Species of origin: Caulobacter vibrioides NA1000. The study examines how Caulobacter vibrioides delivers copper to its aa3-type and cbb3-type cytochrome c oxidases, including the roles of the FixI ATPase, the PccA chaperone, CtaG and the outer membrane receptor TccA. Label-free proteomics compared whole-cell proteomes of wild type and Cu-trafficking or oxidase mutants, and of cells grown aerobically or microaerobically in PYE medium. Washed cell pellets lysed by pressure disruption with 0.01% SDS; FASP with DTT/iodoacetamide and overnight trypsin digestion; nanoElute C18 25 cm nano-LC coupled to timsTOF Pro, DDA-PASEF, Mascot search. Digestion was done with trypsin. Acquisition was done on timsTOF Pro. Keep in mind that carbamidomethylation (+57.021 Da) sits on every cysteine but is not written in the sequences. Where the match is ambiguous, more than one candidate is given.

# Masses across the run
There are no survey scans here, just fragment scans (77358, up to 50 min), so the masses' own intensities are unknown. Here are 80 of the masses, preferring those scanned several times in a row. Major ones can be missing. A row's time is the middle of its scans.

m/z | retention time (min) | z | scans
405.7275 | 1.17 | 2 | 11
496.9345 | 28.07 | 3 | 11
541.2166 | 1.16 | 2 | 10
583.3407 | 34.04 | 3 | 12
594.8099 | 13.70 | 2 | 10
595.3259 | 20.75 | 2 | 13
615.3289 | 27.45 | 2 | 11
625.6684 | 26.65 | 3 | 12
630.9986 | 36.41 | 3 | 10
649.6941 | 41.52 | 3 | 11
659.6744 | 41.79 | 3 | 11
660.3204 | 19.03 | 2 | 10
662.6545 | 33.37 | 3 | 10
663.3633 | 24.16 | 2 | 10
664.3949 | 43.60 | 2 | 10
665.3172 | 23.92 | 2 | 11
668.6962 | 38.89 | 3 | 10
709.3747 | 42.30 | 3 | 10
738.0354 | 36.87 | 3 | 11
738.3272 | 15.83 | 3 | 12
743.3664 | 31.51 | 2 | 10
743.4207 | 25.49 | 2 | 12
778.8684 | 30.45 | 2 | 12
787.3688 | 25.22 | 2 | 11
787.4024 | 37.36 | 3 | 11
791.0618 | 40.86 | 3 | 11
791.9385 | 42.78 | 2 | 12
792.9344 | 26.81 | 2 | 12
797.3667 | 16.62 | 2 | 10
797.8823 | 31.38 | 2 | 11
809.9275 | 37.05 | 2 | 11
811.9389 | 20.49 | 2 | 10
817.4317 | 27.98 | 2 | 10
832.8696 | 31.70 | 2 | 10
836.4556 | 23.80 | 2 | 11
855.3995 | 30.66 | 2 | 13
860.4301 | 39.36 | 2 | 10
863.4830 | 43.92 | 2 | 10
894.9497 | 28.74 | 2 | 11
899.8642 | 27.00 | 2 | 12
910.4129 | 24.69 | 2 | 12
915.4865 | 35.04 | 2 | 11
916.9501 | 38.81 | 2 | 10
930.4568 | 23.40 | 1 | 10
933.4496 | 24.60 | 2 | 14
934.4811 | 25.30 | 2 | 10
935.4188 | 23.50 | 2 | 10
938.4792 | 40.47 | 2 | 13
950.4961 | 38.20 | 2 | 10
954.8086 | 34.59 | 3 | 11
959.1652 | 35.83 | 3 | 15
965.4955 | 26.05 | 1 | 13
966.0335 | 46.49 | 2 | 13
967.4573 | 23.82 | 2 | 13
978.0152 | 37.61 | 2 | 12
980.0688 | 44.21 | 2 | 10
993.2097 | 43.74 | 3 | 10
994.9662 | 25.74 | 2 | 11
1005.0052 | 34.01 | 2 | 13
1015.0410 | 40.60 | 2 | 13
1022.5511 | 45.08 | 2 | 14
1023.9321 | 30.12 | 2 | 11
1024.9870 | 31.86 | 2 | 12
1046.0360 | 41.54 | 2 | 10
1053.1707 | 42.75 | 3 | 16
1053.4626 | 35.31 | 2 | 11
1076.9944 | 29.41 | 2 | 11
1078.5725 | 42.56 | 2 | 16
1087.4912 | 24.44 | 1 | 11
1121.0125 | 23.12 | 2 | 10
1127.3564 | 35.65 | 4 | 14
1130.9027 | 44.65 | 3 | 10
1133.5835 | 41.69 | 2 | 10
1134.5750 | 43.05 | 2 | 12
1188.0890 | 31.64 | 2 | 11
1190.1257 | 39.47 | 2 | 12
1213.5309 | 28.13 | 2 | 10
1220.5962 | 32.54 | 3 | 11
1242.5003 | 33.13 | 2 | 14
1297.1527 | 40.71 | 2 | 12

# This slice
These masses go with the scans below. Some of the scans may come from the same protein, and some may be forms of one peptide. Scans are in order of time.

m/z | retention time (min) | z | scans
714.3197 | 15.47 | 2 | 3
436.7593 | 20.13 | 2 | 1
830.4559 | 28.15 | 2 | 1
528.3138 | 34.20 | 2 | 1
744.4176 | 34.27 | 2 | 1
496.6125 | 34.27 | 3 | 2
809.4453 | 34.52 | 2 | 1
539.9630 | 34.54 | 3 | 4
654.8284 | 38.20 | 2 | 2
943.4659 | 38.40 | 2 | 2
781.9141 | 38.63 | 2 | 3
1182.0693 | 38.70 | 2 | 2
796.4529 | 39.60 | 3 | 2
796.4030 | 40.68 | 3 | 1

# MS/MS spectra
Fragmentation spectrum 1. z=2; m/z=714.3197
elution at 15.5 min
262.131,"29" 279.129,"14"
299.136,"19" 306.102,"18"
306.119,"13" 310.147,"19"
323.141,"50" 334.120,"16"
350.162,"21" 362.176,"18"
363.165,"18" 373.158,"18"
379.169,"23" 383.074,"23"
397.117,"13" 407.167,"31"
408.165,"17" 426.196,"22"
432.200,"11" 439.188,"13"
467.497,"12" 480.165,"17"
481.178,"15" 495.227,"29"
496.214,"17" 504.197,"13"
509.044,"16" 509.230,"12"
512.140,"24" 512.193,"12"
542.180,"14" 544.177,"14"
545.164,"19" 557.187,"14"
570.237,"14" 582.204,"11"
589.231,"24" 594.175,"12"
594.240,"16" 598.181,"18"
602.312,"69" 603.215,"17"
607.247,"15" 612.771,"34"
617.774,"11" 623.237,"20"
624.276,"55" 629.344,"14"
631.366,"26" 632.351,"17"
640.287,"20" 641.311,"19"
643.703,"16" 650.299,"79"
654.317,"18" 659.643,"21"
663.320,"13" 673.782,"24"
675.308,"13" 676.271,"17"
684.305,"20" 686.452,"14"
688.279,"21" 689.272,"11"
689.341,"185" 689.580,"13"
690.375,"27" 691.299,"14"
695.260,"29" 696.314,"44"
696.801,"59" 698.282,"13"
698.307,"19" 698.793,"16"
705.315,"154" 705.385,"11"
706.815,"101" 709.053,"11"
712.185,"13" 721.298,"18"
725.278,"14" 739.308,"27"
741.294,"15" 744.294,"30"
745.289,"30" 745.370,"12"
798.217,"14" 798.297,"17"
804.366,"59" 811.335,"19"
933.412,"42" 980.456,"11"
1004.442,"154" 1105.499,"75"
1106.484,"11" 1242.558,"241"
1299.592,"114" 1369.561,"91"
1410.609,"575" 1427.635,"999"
Peptide call: QGHTAEDSPGLCR
Estimated confidence: 99%
Other contenders: none in contention
Protein: Pyrazinamidase/nicotinamidase (CCNA_01228, A0A0H3C612)
Ions assigned: 602.312 -> y5 | 689.341 -> y6 | 804.366 -> y7 | 933.412 -> y8 | 1004.442 -> y9 | 1105.499 -> y10 | 1242.558 -> y11 | 1299.592 -> y12 | 650.299 -> y12(2+) | 323.141 -> b3 | 495.227 -> b5 | 624.276 -> b6 | 739.308 -> b7 | 612.771 -> y11-H2O(2+) | 306.119 -> b3-NH3 | 407.167 -> b4-NH3 | 607.247 -> b6-NH3 | 721.298 -> b7-H2O | 705.315 -> parent-H2O(2+) | 1427.635 -> parent

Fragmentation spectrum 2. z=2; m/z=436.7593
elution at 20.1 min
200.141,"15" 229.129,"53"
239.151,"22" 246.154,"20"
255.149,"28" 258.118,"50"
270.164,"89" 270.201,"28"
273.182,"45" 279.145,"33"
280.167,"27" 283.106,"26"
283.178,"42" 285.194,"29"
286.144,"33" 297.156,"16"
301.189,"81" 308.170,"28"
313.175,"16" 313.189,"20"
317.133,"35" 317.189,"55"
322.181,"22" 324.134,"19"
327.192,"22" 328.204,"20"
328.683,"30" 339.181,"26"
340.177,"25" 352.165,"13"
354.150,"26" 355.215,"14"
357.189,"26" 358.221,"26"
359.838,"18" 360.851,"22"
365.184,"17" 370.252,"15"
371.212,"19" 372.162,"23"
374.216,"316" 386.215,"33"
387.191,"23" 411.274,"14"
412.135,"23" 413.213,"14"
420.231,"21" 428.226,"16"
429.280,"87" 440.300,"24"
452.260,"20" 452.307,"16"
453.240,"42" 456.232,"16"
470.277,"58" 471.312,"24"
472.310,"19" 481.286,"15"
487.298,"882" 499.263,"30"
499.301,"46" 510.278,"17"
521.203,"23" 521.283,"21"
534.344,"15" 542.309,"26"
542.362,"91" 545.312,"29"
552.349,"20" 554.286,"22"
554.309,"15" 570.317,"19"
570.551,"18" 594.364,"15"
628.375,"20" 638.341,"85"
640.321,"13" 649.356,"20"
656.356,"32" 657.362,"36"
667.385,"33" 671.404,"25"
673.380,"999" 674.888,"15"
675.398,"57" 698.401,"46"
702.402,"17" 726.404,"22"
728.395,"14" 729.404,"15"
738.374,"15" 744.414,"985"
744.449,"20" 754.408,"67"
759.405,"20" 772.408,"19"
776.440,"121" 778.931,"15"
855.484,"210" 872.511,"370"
Peptide call: KAWLGAAR
Estimated confidence: 99%
Other contenders: none in contention
Protein: M61 glycyl aminopeptidase (CCNA_02622, A0A0H3CCL1)
Ions assigned: 246.154 -> y2 | 317.189 -> y3 | 374.216 -> y4 | 487.298 -> y5 | 673.380 -> y6 | 744.414 -> y7 | 200.141 -> b2 | 386.215 -> b3 | 499.301 -> b4 | 698.401 -> b7 | 229.129 -> y2-NH3 | 357.189 -> y4-NH3 | 470.277 -> y5-NH3 | 656.356 -> y6-NH3 | 328.683 -> y6-NH3(2+) | 481.286 -> b4-H2O | 358.221 -> a3 | 872.511 -> parent | 313.189 -> internal LGAA | 428.226 -> internal AWLG

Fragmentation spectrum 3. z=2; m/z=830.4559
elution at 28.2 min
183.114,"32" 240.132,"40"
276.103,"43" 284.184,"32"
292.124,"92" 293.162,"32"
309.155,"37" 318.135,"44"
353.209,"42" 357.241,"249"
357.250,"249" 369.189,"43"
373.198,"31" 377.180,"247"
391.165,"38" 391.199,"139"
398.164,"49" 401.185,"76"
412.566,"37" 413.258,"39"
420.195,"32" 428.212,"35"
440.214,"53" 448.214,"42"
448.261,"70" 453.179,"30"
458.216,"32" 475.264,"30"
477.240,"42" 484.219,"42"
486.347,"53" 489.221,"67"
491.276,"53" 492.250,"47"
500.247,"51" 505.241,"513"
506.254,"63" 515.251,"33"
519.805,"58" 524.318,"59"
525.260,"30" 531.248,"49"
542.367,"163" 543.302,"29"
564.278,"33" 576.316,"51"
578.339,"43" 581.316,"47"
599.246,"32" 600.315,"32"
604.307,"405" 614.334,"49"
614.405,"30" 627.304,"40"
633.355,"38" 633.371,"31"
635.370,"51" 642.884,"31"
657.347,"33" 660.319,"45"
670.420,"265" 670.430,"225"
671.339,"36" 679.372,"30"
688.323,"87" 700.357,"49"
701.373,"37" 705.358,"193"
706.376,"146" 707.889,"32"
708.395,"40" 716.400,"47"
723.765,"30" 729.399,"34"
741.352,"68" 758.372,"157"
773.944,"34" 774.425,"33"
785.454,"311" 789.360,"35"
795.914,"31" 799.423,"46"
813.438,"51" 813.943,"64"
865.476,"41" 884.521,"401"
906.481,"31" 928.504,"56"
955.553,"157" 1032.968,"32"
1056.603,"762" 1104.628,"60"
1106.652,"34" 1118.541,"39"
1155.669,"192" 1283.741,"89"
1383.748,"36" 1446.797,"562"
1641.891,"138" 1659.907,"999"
Peptide call: NVYQVTAVDGAGKPLK
Estimated confidence: 99%
Other contenders: none in contention
Protein: M61 glycyl aminopeptidase (CCNA_02622, A0A0H3CCL1)
Ions assigned: 357.250 -> y3 | 542.367 -> y5 | 670.420 -> y7 | 785.454 -> y8 | 884.521 -> y9 | 955.553 -> y10 | 1056.603 -> y11 | 1155.669 -> y12 | 578.339 -> y12(2+) | 1283.741 -> y13 | 1446.797 -> y14 | 377.180 -> b3 | 505.241 -> b4 | 604.307 -> b5 | 705.358 -> b6 | 1118.541 -> b11 | 519.805 -> y11-H2O(2+) | 633.371 -> y13-H2O(2+) | 688.323 -> b6-NH3 | 758.372 -> b7-H2O | 576.316 -> a5 | 1659.907 -> parent | 391.199 -> internal VYQ

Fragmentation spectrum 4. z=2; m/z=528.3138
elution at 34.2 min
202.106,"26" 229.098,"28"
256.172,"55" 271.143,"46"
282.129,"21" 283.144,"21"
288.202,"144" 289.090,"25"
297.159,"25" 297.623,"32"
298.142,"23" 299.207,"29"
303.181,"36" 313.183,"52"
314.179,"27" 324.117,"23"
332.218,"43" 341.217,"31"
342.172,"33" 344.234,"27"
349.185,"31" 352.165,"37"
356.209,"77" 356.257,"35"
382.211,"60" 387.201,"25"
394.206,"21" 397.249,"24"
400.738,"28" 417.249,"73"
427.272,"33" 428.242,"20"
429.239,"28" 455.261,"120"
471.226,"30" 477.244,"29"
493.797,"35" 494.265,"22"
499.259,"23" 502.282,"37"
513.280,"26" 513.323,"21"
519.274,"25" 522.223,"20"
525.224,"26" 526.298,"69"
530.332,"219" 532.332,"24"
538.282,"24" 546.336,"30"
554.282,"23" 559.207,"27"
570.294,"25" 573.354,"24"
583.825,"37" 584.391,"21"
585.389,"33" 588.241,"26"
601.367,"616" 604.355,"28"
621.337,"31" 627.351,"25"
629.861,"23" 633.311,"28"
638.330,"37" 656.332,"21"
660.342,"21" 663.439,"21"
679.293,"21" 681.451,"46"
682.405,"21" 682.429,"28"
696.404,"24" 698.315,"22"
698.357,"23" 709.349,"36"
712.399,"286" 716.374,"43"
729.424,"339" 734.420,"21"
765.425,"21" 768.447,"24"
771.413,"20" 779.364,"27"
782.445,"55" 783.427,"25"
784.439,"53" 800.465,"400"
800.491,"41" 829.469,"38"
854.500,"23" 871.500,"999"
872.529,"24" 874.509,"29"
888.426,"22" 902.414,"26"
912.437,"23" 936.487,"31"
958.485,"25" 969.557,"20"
Peptide call: ALAAQALELR
Estimated confidence: 99%
Other contenders: none in contention
Protein: Two-component receiver protein CleD (cleD, A0A0H3CCM2)
Ions assigned: 288.202 -> y2 | 417.249 -> y3 | 530.332 -> y4 | 601.367 -> y5 | 729.424 -> y6 | 800.465 -> y7 | 400.738 -> y7(2+) | 871.500 -> y8 | 455.261 -> b5 | 526.298 -> b6 | 712.399 -> y6-NH3 | 356.209 -> y6-H2O(2+) | 782.445 -> y7-H2O | 783.427 -> y7-NH3

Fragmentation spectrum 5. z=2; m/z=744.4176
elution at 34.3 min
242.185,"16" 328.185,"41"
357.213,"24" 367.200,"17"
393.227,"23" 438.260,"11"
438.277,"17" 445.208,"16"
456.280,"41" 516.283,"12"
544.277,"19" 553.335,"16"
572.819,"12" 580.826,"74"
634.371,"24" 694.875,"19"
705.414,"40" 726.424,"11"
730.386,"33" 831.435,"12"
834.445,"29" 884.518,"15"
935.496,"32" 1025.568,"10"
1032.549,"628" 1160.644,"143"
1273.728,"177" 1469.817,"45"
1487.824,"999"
Peptide call: VDLKPTEAQLAFR
Estimated confidence: 99%
Other contenders: none in contention
Protein: M61 glycyl aminopeptidase (CCNA_02622, A0A0H3CCL1)
Ions assigned: 393.227 -> y3 | 634.371 -> y5 | 705.414 -> y6 | 834.445 -> y7 | 935.496 -> y8 | 1032.549 -> y9 | 1160.644 -> y10 | 580.826 -> y10(2+) | 1273.728 -> y11 | 694.875 -> y12(2+) | 328.185 -> b3 | 456.280 -> b4 | 553.335 -> b5 | 438.277 -> b4-H2O | 1487.824 -> parent | 242.185 -> internal LK | 357.213 -> internal DLK

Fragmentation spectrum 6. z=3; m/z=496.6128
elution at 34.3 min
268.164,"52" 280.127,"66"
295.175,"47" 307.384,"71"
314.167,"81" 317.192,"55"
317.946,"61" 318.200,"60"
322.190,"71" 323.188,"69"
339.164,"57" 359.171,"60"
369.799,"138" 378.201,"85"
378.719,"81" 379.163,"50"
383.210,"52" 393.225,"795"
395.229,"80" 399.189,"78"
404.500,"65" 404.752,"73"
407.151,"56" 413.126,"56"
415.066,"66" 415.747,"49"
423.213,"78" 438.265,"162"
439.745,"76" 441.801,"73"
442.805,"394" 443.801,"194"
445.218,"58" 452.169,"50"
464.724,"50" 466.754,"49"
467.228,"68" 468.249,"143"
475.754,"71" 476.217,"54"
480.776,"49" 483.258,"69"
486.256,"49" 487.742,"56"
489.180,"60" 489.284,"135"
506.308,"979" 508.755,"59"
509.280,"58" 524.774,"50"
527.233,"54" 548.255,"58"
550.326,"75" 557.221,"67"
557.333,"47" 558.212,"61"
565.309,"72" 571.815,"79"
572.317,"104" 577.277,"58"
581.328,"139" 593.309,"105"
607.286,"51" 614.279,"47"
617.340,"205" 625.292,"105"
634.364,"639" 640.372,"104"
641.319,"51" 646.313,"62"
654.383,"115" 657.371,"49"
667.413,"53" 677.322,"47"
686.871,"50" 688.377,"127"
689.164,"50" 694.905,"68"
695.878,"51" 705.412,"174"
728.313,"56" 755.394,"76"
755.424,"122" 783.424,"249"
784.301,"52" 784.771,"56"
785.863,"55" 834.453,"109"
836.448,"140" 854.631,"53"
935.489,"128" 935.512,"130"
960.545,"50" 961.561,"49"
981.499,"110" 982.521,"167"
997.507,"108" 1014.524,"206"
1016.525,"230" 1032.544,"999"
The same neutral mass as scan 5, at another charge and at about the same time. Recurring here: scan 5's y3, y5, y6, y7, y8 and y9.
Peptide call: VDLKPTEAQLAFR
Estimated confidence: 99%
Other contenders: none in contention
Protein: M61 glycyl aminopeptidase (CCNA_02622, A0A0H3CCL1)
Ions assigned: 322.190 -> y2 | 393.225 -> y3 | 506.308 -> y4 | 634.364 -> y5 | 705.412 -> y6 | 834.453 -> y7 | 935.489 -> y8 | 468.249 -> y8(2+) | 1032.544 -> y9 | 654.383 -> b6 | 783.424 -> b7 | 982.521 -> b9 | 657.371 -> b12(2+) | 489.284 -> y4-NH3 | 617.340 -> y5-NH3 | 688.377 -> y6-NH3 | 1014.524 -> y9-H2O | 571.815 -> y10-H2O(2+) | 572.317 -> y10-NH3(2+) | 438.265 -> b4-H2O | 268.164 -> b5-H2O(2+) | 383.210 -> b7-H2O(2+) | 836.448 -> b8-H2O | 483.258 -> b9-NH3(2+) | 399.189 -> internal PTEA

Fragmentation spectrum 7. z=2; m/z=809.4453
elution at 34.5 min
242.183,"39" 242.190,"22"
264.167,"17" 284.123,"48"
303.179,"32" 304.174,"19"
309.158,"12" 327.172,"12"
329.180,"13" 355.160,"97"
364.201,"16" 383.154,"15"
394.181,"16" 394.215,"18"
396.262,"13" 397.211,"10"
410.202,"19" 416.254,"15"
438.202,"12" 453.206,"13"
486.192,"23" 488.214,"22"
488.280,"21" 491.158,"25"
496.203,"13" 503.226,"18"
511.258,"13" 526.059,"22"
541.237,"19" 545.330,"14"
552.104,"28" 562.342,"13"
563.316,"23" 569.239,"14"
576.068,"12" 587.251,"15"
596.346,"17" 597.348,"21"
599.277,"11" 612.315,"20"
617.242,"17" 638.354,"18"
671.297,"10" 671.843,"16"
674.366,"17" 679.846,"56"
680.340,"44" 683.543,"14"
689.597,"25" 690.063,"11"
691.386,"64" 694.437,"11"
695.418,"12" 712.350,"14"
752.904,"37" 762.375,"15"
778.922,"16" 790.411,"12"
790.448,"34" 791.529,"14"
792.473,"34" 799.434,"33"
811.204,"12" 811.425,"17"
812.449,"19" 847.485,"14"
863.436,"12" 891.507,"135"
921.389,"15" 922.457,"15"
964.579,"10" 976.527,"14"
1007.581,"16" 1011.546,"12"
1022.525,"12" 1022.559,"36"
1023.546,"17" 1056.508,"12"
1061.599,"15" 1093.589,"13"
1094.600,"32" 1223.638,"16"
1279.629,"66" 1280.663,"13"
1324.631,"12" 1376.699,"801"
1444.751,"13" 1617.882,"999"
Peptide call: LKPGEAMTVQFIQR
Estimated confidence: 99%
Other contenders: none in contention
Protein: M61 glycyl aminopeptidase (CCNA_02622, A0A0H3CCL1)
Ions assigned: 303.179 -> y2 | 416.254 -> y3 | 691.386 -> y5 | 790.448 -> y6 | 891.507 -> y7 | 1022.559 -> y8 | 1093.589 -> y9 | 1279.629 -> y11 | 1376.699 -> y12 | 752.904 -> y13(2+) | 242.190 -> b2 | 396.262 -> b4 | 596.346 -> b6 | 364.201 -> b7(2+) | 674.366 -> y5-NH3 | 679.846 -> y12-H2O(2+) | 680.340 -> y12-NH3(2+) | 1617.882 -> parent | 284.123 -> internal PGE | 355.160 -> internal PGEA | 587.251 -> internal PGEAMT

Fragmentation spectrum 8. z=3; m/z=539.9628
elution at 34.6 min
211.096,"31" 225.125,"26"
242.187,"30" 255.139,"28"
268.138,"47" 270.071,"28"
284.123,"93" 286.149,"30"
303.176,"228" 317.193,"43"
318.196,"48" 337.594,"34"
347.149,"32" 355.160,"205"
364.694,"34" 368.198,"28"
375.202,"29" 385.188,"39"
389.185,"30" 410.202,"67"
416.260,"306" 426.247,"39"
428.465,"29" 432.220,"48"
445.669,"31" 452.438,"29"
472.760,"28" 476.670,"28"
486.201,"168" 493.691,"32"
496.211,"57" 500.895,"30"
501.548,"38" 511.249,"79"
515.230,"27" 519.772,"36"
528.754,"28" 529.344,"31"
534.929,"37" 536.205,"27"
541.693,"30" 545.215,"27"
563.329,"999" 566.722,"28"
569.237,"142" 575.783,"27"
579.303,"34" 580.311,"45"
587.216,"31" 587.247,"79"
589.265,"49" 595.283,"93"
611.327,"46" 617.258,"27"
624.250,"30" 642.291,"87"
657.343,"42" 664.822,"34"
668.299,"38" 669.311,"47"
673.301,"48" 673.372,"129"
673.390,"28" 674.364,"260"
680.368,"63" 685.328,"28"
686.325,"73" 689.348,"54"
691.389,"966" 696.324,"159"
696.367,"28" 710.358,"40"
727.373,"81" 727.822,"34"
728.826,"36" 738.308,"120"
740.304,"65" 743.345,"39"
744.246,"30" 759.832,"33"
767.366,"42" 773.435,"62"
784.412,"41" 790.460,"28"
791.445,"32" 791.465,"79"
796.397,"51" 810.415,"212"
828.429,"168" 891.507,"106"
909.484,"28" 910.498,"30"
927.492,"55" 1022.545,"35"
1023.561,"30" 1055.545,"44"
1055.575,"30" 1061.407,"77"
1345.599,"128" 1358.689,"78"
The same neutral mass as scan 7, at another charge and at about the same time. The peaks in common include that scan's b2, y2, y3, y5, y6, y7 and y8.
Peptide call: LKPGEAMTVQFIQR
Estimated confidence: 99%
Other contenders: none in contention
Protein: M61 glycyl aminopeptidase (CCNA_02622, A0A0H3CCL1)
Ions assigned: 303.176 -> y2 | 416.260 -> y3 | 563.329 -> y4 | 691.389 -> y5 | 790.460 -> y6 | 891.507 -> y7 | 1022.545 -> y8 | 242.187 -> b2 | 727.373 -> b7 | 828.429 -> b8 | 927.492 -> b9 | 1055.545 -> b10 | 286.149 -> y2-NH3 | 674.364 -> y5-NH3 | 773.435 -> y6-NH3 | 1358.689 -> y12-H2O | 579.303 -> b6-NH3 | 710.358 -> b7-NH3 | 810.415 -> b8-H2O | 909.484 -> b9-H2O | 519.772 -> b10-NH3(2+) | 284.123 -> internal PGE | 355.160 -> internal PGEA | 375.202 -> internal VQF | 486.201 -> internal PGEAM | 587.247 -> internal PGEAMT

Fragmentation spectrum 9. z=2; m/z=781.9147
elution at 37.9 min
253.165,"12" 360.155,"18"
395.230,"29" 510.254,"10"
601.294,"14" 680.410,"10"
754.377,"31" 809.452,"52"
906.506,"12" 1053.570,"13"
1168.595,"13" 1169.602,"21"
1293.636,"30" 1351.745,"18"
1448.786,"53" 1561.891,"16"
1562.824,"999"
Peptide call: IRPAELEPFDFTK
Estimated confidence: 99%
Other contenders: none in contention
Protein: M61 glycyl aminopeptidase (CCNA_02622, A0A0H3CCL1)
Ions assigned: 395.230 -> y3 | 510.254 -> y4 | 754.377 -> y6 | 1293.636 -> y11 | 680.410 -> b6 | 809.452 -> b7 | 906.506 -> b8 | 1053.570 -> b9 | 1168.595 -> b10 | 253.165 -> b2-NH3 | 1562.824 -> parent

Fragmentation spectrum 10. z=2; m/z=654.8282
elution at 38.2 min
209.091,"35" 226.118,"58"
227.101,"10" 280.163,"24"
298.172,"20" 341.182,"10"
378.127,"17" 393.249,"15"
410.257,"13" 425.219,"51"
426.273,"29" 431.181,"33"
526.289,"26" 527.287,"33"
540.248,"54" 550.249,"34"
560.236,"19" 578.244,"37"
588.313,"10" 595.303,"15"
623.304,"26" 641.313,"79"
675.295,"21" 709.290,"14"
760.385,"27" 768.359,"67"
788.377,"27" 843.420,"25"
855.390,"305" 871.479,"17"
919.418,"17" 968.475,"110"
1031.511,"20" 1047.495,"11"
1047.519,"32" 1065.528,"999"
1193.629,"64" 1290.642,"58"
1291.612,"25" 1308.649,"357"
Peptide call: DKPLSLDDFMK
Estimated confidence: 99%
Other contenders: none in contention
Protein: M61 glycyl aminopeptidase (CCNA_02622, A0A0H3CCL1)
Ions assigned: 425.219 -> y3 | 540.248 -> y4 | 768.359 -> y6 | 855.390 -> y7 | 968.475 -> y8 | 1065.528 -> y9 | 1193.629 -> y10 | 341.182 -> b3 | 1031.511 -> b9 | 1047.519 -> y9-H2O | 588.313 -> y10-H2O(2+) | 226.118 -> b2-H2O | 227.101 -> b2-NH3 | 1308.649 -> parent | 378.127 -> internal DDF | 426.273 -> internal KPLS | 526.289 -> internal PLSLD | 641.313 -> internal PLSLDD

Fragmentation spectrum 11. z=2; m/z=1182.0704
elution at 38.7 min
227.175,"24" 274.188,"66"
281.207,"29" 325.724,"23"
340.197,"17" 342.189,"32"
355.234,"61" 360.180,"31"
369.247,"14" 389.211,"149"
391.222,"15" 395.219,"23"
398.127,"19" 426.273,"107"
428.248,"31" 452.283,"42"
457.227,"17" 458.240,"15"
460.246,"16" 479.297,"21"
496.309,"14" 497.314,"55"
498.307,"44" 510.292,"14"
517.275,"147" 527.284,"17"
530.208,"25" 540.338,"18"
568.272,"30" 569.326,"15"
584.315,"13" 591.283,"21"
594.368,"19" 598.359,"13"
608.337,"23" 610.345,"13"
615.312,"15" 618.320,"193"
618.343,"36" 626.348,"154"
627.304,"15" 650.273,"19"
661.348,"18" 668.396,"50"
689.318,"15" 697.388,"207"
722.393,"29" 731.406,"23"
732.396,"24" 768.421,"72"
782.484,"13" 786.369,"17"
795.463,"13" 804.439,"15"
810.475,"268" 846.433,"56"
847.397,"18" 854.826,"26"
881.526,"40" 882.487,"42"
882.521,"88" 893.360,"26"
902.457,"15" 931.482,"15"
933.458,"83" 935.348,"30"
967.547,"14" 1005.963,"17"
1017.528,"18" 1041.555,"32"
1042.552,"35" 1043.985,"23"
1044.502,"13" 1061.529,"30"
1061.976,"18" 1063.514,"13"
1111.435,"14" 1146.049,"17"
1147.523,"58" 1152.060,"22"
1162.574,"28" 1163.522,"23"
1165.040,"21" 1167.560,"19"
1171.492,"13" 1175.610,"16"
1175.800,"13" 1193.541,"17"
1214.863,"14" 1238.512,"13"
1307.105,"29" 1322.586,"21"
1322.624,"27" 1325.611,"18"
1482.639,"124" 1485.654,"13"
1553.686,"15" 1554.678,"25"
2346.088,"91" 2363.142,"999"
Peptide call: LIQAAEALACCTQSDITGADVR
Estimated confidence: 99%
Other contenders: none in contention
Protein: Two-component receiver protein CleD (cleD, A0A0H3CCM2)
Ions assigned: 274.188 -> y2 | 389.211 -> y3 | 460.246 -> y4 | 517.275 -> y5 | 618.320 -> y6 | 731.406 -> y7 | 846.433 -> y8 | 933.458 -> y9 | 1061.529 -> y10 | 1162.574 -> y11 | 1322.586 -> y12 | 1482.639 -> y13 | 1553.686 -> y14 | 227.175 -> b2 | 355.234 -> b3 | 426.273 -> b4 | 497.314 -> b5 | 626.348 -> b6 | 697.388 -> b7 | 810.475 -> b8 | 881.526 -> b9 | 1041.555 -> b10 | 1044.502 -> y10-NH3 | 479.297 -> b5-H2O | 608.337 -> b6-H2O | 598.359 -> a6 | 782.484 -> a8 | 2363.142 -> parent | 1042.552 -> b10+i | 1554.678 -> y14+i

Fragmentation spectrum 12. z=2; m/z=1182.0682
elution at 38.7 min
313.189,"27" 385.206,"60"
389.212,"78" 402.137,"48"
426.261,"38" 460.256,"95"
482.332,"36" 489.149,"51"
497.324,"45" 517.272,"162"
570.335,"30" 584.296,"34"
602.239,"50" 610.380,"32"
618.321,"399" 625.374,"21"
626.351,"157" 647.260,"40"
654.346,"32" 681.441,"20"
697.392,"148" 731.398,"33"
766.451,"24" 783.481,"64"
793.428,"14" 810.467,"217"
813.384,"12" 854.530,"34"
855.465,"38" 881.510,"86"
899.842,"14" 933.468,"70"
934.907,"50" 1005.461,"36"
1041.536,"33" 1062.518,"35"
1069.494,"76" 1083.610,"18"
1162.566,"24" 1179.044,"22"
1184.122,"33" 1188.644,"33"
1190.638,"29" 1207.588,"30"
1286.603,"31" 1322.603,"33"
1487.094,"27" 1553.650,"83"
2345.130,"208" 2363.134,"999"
The same precursor as scan 11 and at about the same time. The peaks in common include that scan's y3, y4, y5, y6, y7, y9, y11 and y12.
Peptide call: LIQAAEALACCTQSDITGADVR
Estimated confidence: 99%
Other contenders: none in contention
Protein: Two-component receiver protein CleD (cleD, A0A0H3CCM2)
Ions assigned: 389.212 -> y3 | 460.256 -> y4 | 517.272 -> y5 | 618.321 -> y6 | 731.398 -> y7 | 933.468 -> y9 | 1162.566 -> y11 | 1322.603 -> y12 | 1553.650 -> y14 | 626.351 -> b6 | 697.392 -> b7 | 810.467 -> b8 | 881.510 -> b9 | 1041.536 -> b10 | 2363.134 -> parent | 313.189 -> internal IQA | 385.206 -> internal AEAL

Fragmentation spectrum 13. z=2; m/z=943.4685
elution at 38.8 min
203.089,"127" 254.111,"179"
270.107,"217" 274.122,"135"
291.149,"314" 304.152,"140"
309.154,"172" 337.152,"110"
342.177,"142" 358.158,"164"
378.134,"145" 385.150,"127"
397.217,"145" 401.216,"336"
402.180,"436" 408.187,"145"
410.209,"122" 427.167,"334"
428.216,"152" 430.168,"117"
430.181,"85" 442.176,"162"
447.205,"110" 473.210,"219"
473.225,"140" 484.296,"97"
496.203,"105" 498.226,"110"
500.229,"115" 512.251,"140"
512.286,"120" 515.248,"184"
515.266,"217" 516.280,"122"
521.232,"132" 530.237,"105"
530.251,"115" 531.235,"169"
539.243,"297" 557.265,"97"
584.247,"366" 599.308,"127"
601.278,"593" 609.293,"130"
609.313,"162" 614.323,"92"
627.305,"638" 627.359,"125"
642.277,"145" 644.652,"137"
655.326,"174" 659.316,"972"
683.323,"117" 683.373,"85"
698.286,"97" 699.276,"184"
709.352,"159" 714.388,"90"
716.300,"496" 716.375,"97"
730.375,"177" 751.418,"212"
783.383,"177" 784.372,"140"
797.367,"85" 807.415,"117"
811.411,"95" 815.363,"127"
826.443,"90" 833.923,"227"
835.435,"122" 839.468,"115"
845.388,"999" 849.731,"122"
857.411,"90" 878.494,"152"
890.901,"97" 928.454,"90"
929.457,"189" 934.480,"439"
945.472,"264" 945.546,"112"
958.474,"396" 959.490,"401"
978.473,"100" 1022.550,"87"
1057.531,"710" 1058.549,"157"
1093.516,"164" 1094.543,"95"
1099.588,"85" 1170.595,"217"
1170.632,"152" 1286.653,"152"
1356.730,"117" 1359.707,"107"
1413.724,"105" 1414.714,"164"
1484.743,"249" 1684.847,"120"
Peptide call: AMAQAGADIVIWGSNPER
Estimated confidence: 99%
Other contenders: none in contention
Protein: D-xylose 1-dehydrogenase (CCNA_03491, A0A0H3CF30)
Ions assigned: 401.216 -> y3 | 515.266 -> y4 | 659.316 -> y6 | 845.388 -> y7 | 958.474 -> y8 | 1057.531 -> y9 | 1170.632 -> y10 | 1413.724 -> y13 | 1484.743 -> y14 | 203.089 -> b2 | 274.122 -> b3 | 402.180 -> b4 | 473.210 -> b5 | 530.237 -> b6 | 601.278 -> b7 | 716.300 -> b8 | 928.454 -> b10 | 498.226 -> y4-NH3 | 642.277 -> y6-NH3 | 833.923 -> y16-NH3(2+) | 385.150 -> b4-NH3 | 584.247 -> b7-NH3 | 698.286 -> b8-H2O | 699.276 -> b8-NH3

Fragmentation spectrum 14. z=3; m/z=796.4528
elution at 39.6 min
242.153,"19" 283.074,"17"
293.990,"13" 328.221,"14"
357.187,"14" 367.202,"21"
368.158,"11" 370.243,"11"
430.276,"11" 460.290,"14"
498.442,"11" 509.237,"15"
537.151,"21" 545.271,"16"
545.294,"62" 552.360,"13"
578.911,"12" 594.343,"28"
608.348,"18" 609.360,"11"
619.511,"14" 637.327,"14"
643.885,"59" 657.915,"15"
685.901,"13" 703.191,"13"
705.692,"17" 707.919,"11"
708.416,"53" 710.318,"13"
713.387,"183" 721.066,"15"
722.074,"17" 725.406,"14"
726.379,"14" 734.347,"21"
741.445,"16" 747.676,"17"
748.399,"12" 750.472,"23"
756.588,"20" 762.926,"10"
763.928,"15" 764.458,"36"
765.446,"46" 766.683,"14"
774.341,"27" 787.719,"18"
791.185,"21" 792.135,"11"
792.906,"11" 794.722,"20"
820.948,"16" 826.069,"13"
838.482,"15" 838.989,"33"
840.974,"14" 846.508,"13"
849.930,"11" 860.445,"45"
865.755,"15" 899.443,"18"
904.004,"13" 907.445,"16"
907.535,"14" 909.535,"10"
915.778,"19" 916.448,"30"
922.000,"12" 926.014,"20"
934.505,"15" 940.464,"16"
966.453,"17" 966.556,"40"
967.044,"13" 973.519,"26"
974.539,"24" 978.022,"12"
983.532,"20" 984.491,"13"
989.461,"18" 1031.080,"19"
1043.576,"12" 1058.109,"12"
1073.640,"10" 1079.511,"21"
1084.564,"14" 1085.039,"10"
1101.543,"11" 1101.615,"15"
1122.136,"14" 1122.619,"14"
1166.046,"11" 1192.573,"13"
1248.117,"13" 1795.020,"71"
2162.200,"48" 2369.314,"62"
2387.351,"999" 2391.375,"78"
Peptide call: LLTEHLRPLGGVQIFPAPTAEK
Estimated confidence: 90%
Other contenders: none in contention
Protein: Two-component receiver protein CleD (cleD, A0A0H3CCM2)
Ions assigned: 545.294 -> y5 | 713.387 -> y7 | 860.445 -> y8 | 973.519 -> y9 | 1101.615 -> y10 | 762.926 -> y15(2+) | 840.974 -> y16(2+) | 721.066 -> y20(3+) | 328.221 -> b3 | 1073.640 -> b9 | 594.343 -> b11(2+) | 643.885 -> b12(2+) | 707.919 -> b13(2+) | 764.458 -> b14(2+) | 1084.564 -> y10-NH3 | 2387.351 -> parent

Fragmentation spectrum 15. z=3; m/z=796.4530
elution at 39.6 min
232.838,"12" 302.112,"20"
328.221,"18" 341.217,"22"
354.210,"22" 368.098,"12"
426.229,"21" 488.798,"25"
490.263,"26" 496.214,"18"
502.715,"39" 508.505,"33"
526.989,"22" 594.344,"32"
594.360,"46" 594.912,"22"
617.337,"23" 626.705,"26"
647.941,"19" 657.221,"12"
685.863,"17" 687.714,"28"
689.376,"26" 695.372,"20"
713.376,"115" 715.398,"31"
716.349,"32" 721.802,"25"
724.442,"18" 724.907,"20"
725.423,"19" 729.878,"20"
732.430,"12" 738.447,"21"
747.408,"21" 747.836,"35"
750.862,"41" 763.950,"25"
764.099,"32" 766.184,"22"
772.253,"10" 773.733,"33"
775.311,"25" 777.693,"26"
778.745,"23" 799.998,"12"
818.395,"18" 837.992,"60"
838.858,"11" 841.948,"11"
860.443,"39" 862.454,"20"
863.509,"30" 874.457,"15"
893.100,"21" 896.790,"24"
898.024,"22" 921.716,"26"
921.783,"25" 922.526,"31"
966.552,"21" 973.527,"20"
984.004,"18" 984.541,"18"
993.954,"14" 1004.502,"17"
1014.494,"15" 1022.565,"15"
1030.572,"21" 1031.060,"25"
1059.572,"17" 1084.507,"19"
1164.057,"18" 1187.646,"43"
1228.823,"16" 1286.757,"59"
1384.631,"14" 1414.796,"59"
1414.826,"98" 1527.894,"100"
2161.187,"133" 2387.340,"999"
Same precursor as scan 14 and at about the same time. Recurring here: scan 14's b3, b11(2+), y7, y8 and y9.
Peptide call: LLTEHLRPLGGVQIFPAPTAEK
Estimated confidence: 90%
Other contenders: none in contention
Protein: Two-component receiver protein CleD (cleD, A0A0H3CCM2)
Ions assigned: 713.376 -> y7 | 860.443 -> y8 | 973.527 -> y9 | 1030.572 -> y19(2+) | 2161.187 -> y20 | 328.221 -> b3 | 354.210 -> b6(2+) | 863.509 -> b7 | 594.344 -> b11(2+) | 1286.757 -> b12 | 1414.826 -> b13 | 1527.894 -> b14 | 837.992 -> b15(2+) | 695.372 -> y7-H2O | 2387.340 -> parent | 341.217 -> internal VQI

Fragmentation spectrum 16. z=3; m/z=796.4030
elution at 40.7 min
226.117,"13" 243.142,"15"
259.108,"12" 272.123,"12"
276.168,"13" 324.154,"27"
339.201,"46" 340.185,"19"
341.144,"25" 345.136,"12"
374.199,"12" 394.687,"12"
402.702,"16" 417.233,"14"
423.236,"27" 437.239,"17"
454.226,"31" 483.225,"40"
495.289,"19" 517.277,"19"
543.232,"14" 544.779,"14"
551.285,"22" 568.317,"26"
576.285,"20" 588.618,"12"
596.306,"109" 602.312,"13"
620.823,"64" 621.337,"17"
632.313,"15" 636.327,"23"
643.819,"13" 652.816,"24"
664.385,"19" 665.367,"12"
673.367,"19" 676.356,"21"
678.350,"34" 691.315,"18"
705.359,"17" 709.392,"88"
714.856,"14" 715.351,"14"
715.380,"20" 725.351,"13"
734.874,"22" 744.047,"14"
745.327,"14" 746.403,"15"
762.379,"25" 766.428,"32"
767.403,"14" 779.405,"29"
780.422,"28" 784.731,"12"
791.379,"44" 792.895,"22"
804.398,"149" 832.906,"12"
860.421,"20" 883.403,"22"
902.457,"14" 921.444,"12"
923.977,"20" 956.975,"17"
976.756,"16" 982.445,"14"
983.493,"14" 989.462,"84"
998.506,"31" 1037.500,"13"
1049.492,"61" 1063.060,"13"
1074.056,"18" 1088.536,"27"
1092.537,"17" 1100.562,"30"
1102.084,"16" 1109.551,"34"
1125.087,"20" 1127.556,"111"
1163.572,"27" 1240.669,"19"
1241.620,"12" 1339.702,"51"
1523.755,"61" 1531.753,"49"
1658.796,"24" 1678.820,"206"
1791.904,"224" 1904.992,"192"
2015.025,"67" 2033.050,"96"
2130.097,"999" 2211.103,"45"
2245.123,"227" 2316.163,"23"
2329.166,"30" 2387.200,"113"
Peptide call: AADPQLIFVEHGSSGVDGLAFTR
Estimated confidence: 99%
Other contenders: none in contention
Protein: Two-component receiver protein CleD (cleD, A0A0H3CCM2)
Ions assigned: 276.168 -> y2 | 423.236 -> y3 | 664.385 -> y6 | 779.405 -> y7 | 1109.551 -> y11 | 1531.753 -> y15 | 1678.820 -> y16 | 1791.904 -> y17 | 1904.992 -> y18 | 2033.050 -> y19 | 2130.097 -> y20 | 2245.123 -> y21 | 2316.163 -> y22 | 483.225 -> b5 | 596.306 -> b6 | 709.392 -> b7 | 762.379 -> y7-NH3 | 1092.537 -> y11-NH3 | 2015.025 -> y19-H2O | 602.312 -> b11-H2O(2+) | 2387.200 -> parent | 272.123 -> internal GVD | 339.201 -> internal PQL | 341.144 -> internal DPQ

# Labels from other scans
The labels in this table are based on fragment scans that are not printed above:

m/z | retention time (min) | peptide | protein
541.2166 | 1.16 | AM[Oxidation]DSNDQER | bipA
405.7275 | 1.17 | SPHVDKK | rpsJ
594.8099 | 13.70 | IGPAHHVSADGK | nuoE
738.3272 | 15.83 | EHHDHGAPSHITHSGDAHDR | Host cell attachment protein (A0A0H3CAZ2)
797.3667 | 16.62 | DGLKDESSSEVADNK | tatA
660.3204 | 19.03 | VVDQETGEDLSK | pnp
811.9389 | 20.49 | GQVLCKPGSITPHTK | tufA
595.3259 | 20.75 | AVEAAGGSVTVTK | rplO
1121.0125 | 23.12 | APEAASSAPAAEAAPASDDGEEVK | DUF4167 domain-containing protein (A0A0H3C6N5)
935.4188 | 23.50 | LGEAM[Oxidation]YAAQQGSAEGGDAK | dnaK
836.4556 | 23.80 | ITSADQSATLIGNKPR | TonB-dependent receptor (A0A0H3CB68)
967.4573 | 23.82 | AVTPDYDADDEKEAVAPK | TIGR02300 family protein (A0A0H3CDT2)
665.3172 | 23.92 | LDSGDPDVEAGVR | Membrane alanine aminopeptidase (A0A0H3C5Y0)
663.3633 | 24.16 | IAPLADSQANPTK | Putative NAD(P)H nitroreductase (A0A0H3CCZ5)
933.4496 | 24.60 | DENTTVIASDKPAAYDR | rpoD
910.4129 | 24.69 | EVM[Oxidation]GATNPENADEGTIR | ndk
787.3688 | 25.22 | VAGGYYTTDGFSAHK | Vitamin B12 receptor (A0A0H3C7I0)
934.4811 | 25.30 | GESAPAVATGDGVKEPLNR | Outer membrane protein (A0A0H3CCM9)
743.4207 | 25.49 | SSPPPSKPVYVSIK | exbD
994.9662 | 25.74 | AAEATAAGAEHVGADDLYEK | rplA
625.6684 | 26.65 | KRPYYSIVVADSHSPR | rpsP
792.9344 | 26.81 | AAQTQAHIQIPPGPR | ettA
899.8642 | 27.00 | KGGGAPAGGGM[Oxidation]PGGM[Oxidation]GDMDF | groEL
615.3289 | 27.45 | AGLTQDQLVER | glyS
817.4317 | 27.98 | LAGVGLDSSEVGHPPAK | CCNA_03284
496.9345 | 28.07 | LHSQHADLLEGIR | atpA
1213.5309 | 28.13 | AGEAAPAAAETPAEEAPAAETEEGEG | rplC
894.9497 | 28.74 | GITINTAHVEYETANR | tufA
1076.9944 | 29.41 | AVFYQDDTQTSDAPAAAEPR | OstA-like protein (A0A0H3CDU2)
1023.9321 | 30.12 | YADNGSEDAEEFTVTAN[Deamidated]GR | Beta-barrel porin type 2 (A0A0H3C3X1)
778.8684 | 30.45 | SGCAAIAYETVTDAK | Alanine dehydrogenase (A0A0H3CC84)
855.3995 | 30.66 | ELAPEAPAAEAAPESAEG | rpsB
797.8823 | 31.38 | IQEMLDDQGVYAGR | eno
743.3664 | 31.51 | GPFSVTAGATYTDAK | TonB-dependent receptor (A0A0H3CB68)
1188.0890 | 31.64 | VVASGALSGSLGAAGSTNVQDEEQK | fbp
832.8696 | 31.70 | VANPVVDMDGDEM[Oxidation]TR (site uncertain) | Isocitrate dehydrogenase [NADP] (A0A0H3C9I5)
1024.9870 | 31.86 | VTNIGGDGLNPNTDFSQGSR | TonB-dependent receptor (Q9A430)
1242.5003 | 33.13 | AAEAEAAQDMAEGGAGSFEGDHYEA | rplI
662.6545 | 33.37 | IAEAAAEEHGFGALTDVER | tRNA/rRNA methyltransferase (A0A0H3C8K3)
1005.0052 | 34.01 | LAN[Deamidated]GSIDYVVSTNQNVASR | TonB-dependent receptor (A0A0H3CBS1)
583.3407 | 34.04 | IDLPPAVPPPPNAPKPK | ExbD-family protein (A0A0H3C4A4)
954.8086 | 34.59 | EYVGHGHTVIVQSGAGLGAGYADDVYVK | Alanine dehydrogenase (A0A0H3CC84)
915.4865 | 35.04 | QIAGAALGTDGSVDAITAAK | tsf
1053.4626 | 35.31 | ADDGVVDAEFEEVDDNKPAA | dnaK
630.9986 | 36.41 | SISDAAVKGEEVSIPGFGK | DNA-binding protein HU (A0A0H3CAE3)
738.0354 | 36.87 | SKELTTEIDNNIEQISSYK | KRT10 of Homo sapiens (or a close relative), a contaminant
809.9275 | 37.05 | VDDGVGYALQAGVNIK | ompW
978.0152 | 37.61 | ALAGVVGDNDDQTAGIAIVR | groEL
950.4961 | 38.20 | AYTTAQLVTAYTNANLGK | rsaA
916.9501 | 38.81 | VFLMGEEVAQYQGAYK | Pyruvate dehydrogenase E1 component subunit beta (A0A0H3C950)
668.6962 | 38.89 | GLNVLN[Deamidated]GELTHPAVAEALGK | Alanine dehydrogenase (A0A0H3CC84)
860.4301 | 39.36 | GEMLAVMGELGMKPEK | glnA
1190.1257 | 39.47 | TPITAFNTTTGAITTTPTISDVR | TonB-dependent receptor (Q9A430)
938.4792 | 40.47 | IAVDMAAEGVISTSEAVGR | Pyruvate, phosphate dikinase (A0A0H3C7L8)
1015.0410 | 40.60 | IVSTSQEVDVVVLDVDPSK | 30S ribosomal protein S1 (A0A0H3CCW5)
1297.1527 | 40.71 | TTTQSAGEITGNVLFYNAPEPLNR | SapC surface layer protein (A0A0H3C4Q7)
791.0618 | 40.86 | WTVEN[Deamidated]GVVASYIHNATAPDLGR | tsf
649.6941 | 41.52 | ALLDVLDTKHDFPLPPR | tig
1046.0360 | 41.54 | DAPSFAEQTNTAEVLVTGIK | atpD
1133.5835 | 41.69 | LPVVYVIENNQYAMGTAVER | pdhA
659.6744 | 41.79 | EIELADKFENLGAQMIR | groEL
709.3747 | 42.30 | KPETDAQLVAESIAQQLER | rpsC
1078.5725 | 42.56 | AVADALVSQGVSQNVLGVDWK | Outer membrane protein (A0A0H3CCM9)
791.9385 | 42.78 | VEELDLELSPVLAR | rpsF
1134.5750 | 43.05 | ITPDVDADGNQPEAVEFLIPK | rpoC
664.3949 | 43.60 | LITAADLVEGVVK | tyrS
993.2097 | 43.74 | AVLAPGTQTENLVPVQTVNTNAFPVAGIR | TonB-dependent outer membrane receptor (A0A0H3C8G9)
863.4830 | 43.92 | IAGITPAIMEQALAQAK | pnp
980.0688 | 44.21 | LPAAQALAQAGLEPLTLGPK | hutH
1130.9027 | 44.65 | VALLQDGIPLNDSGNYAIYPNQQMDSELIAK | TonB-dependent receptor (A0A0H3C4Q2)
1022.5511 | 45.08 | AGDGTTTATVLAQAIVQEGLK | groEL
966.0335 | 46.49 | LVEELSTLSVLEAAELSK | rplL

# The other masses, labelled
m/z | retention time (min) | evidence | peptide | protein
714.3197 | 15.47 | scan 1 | QGHTAEDSPGLCR | Pyrazinamidase/nicotinamidase (A0A0H3C612)
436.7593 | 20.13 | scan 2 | KAWLGAAR | M61 glycyl aminopeptidase (A0A0H3CCL1)
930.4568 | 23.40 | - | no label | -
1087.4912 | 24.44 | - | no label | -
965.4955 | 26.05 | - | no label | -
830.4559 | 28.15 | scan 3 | NVYQVTAVDGAGKPLK | M61 glycyl aminopeptidase (A0A0H3CCL1)
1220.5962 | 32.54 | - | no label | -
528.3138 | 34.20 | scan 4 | ALAAQALELR | cleD
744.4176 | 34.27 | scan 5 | VDLKPTEAQLAFR | M61 glycyl aminopeptidase (A0A0H3CCL1)
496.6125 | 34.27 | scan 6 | VDLKPTEAQLAFR | M61 glycyl aminopeptidase (A0A0H3CCL1)
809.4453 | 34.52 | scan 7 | LKPGEAMTVQFIQR | M61 glycyl aminopeptidase (A0A0H3CCL1)
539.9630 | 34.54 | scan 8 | LKPGEAMTVQFIQR | M61 glycyl aminopeptidase (A0A0H3CCL1)
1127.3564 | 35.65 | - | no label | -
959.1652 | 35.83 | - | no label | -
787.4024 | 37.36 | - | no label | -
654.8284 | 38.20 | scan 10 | DKPLSLDDFMK | M61 glycyl aminopeptidase (A0A0H3CCL1)
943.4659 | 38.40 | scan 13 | AMAQAGADIVIWGSNPER | D-xylose 1-dehydrogenase (A0A0H3CF30)
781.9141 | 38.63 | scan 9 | IRPAELEPFDFTK | M61 glycyl aminopeptidase (A0A0H3CCL1)
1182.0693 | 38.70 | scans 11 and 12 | LIQAAEALACCTQSDITGADVR | cleD
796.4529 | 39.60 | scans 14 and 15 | LLTEHLRPLGGVQIFPAPTAEK | cleD
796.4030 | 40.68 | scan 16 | AADPQLIFVEHGSSGVDGLAFTR | cleD
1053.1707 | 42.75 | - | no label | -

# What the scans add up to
- Scans 2, 3, 5, 6, 7, 8, 9 and 10: 6 peptides of M61 glycyl aminopeptidase (CCNA_02622, A0A0H3CCL1). These scans cover residues 78-93, 309-321, 422-432, 498-505, 557-570 and 594-606 of its 618 residues.
- Scans 4, 11, 12, 14, 15 and 16: 4 peptides of Two-component receiver protein CleD (cleD, A0A0H3CCM2). These scans cover residues 33-54, 61-83, 205-214 and 225-246 of its 269 residues.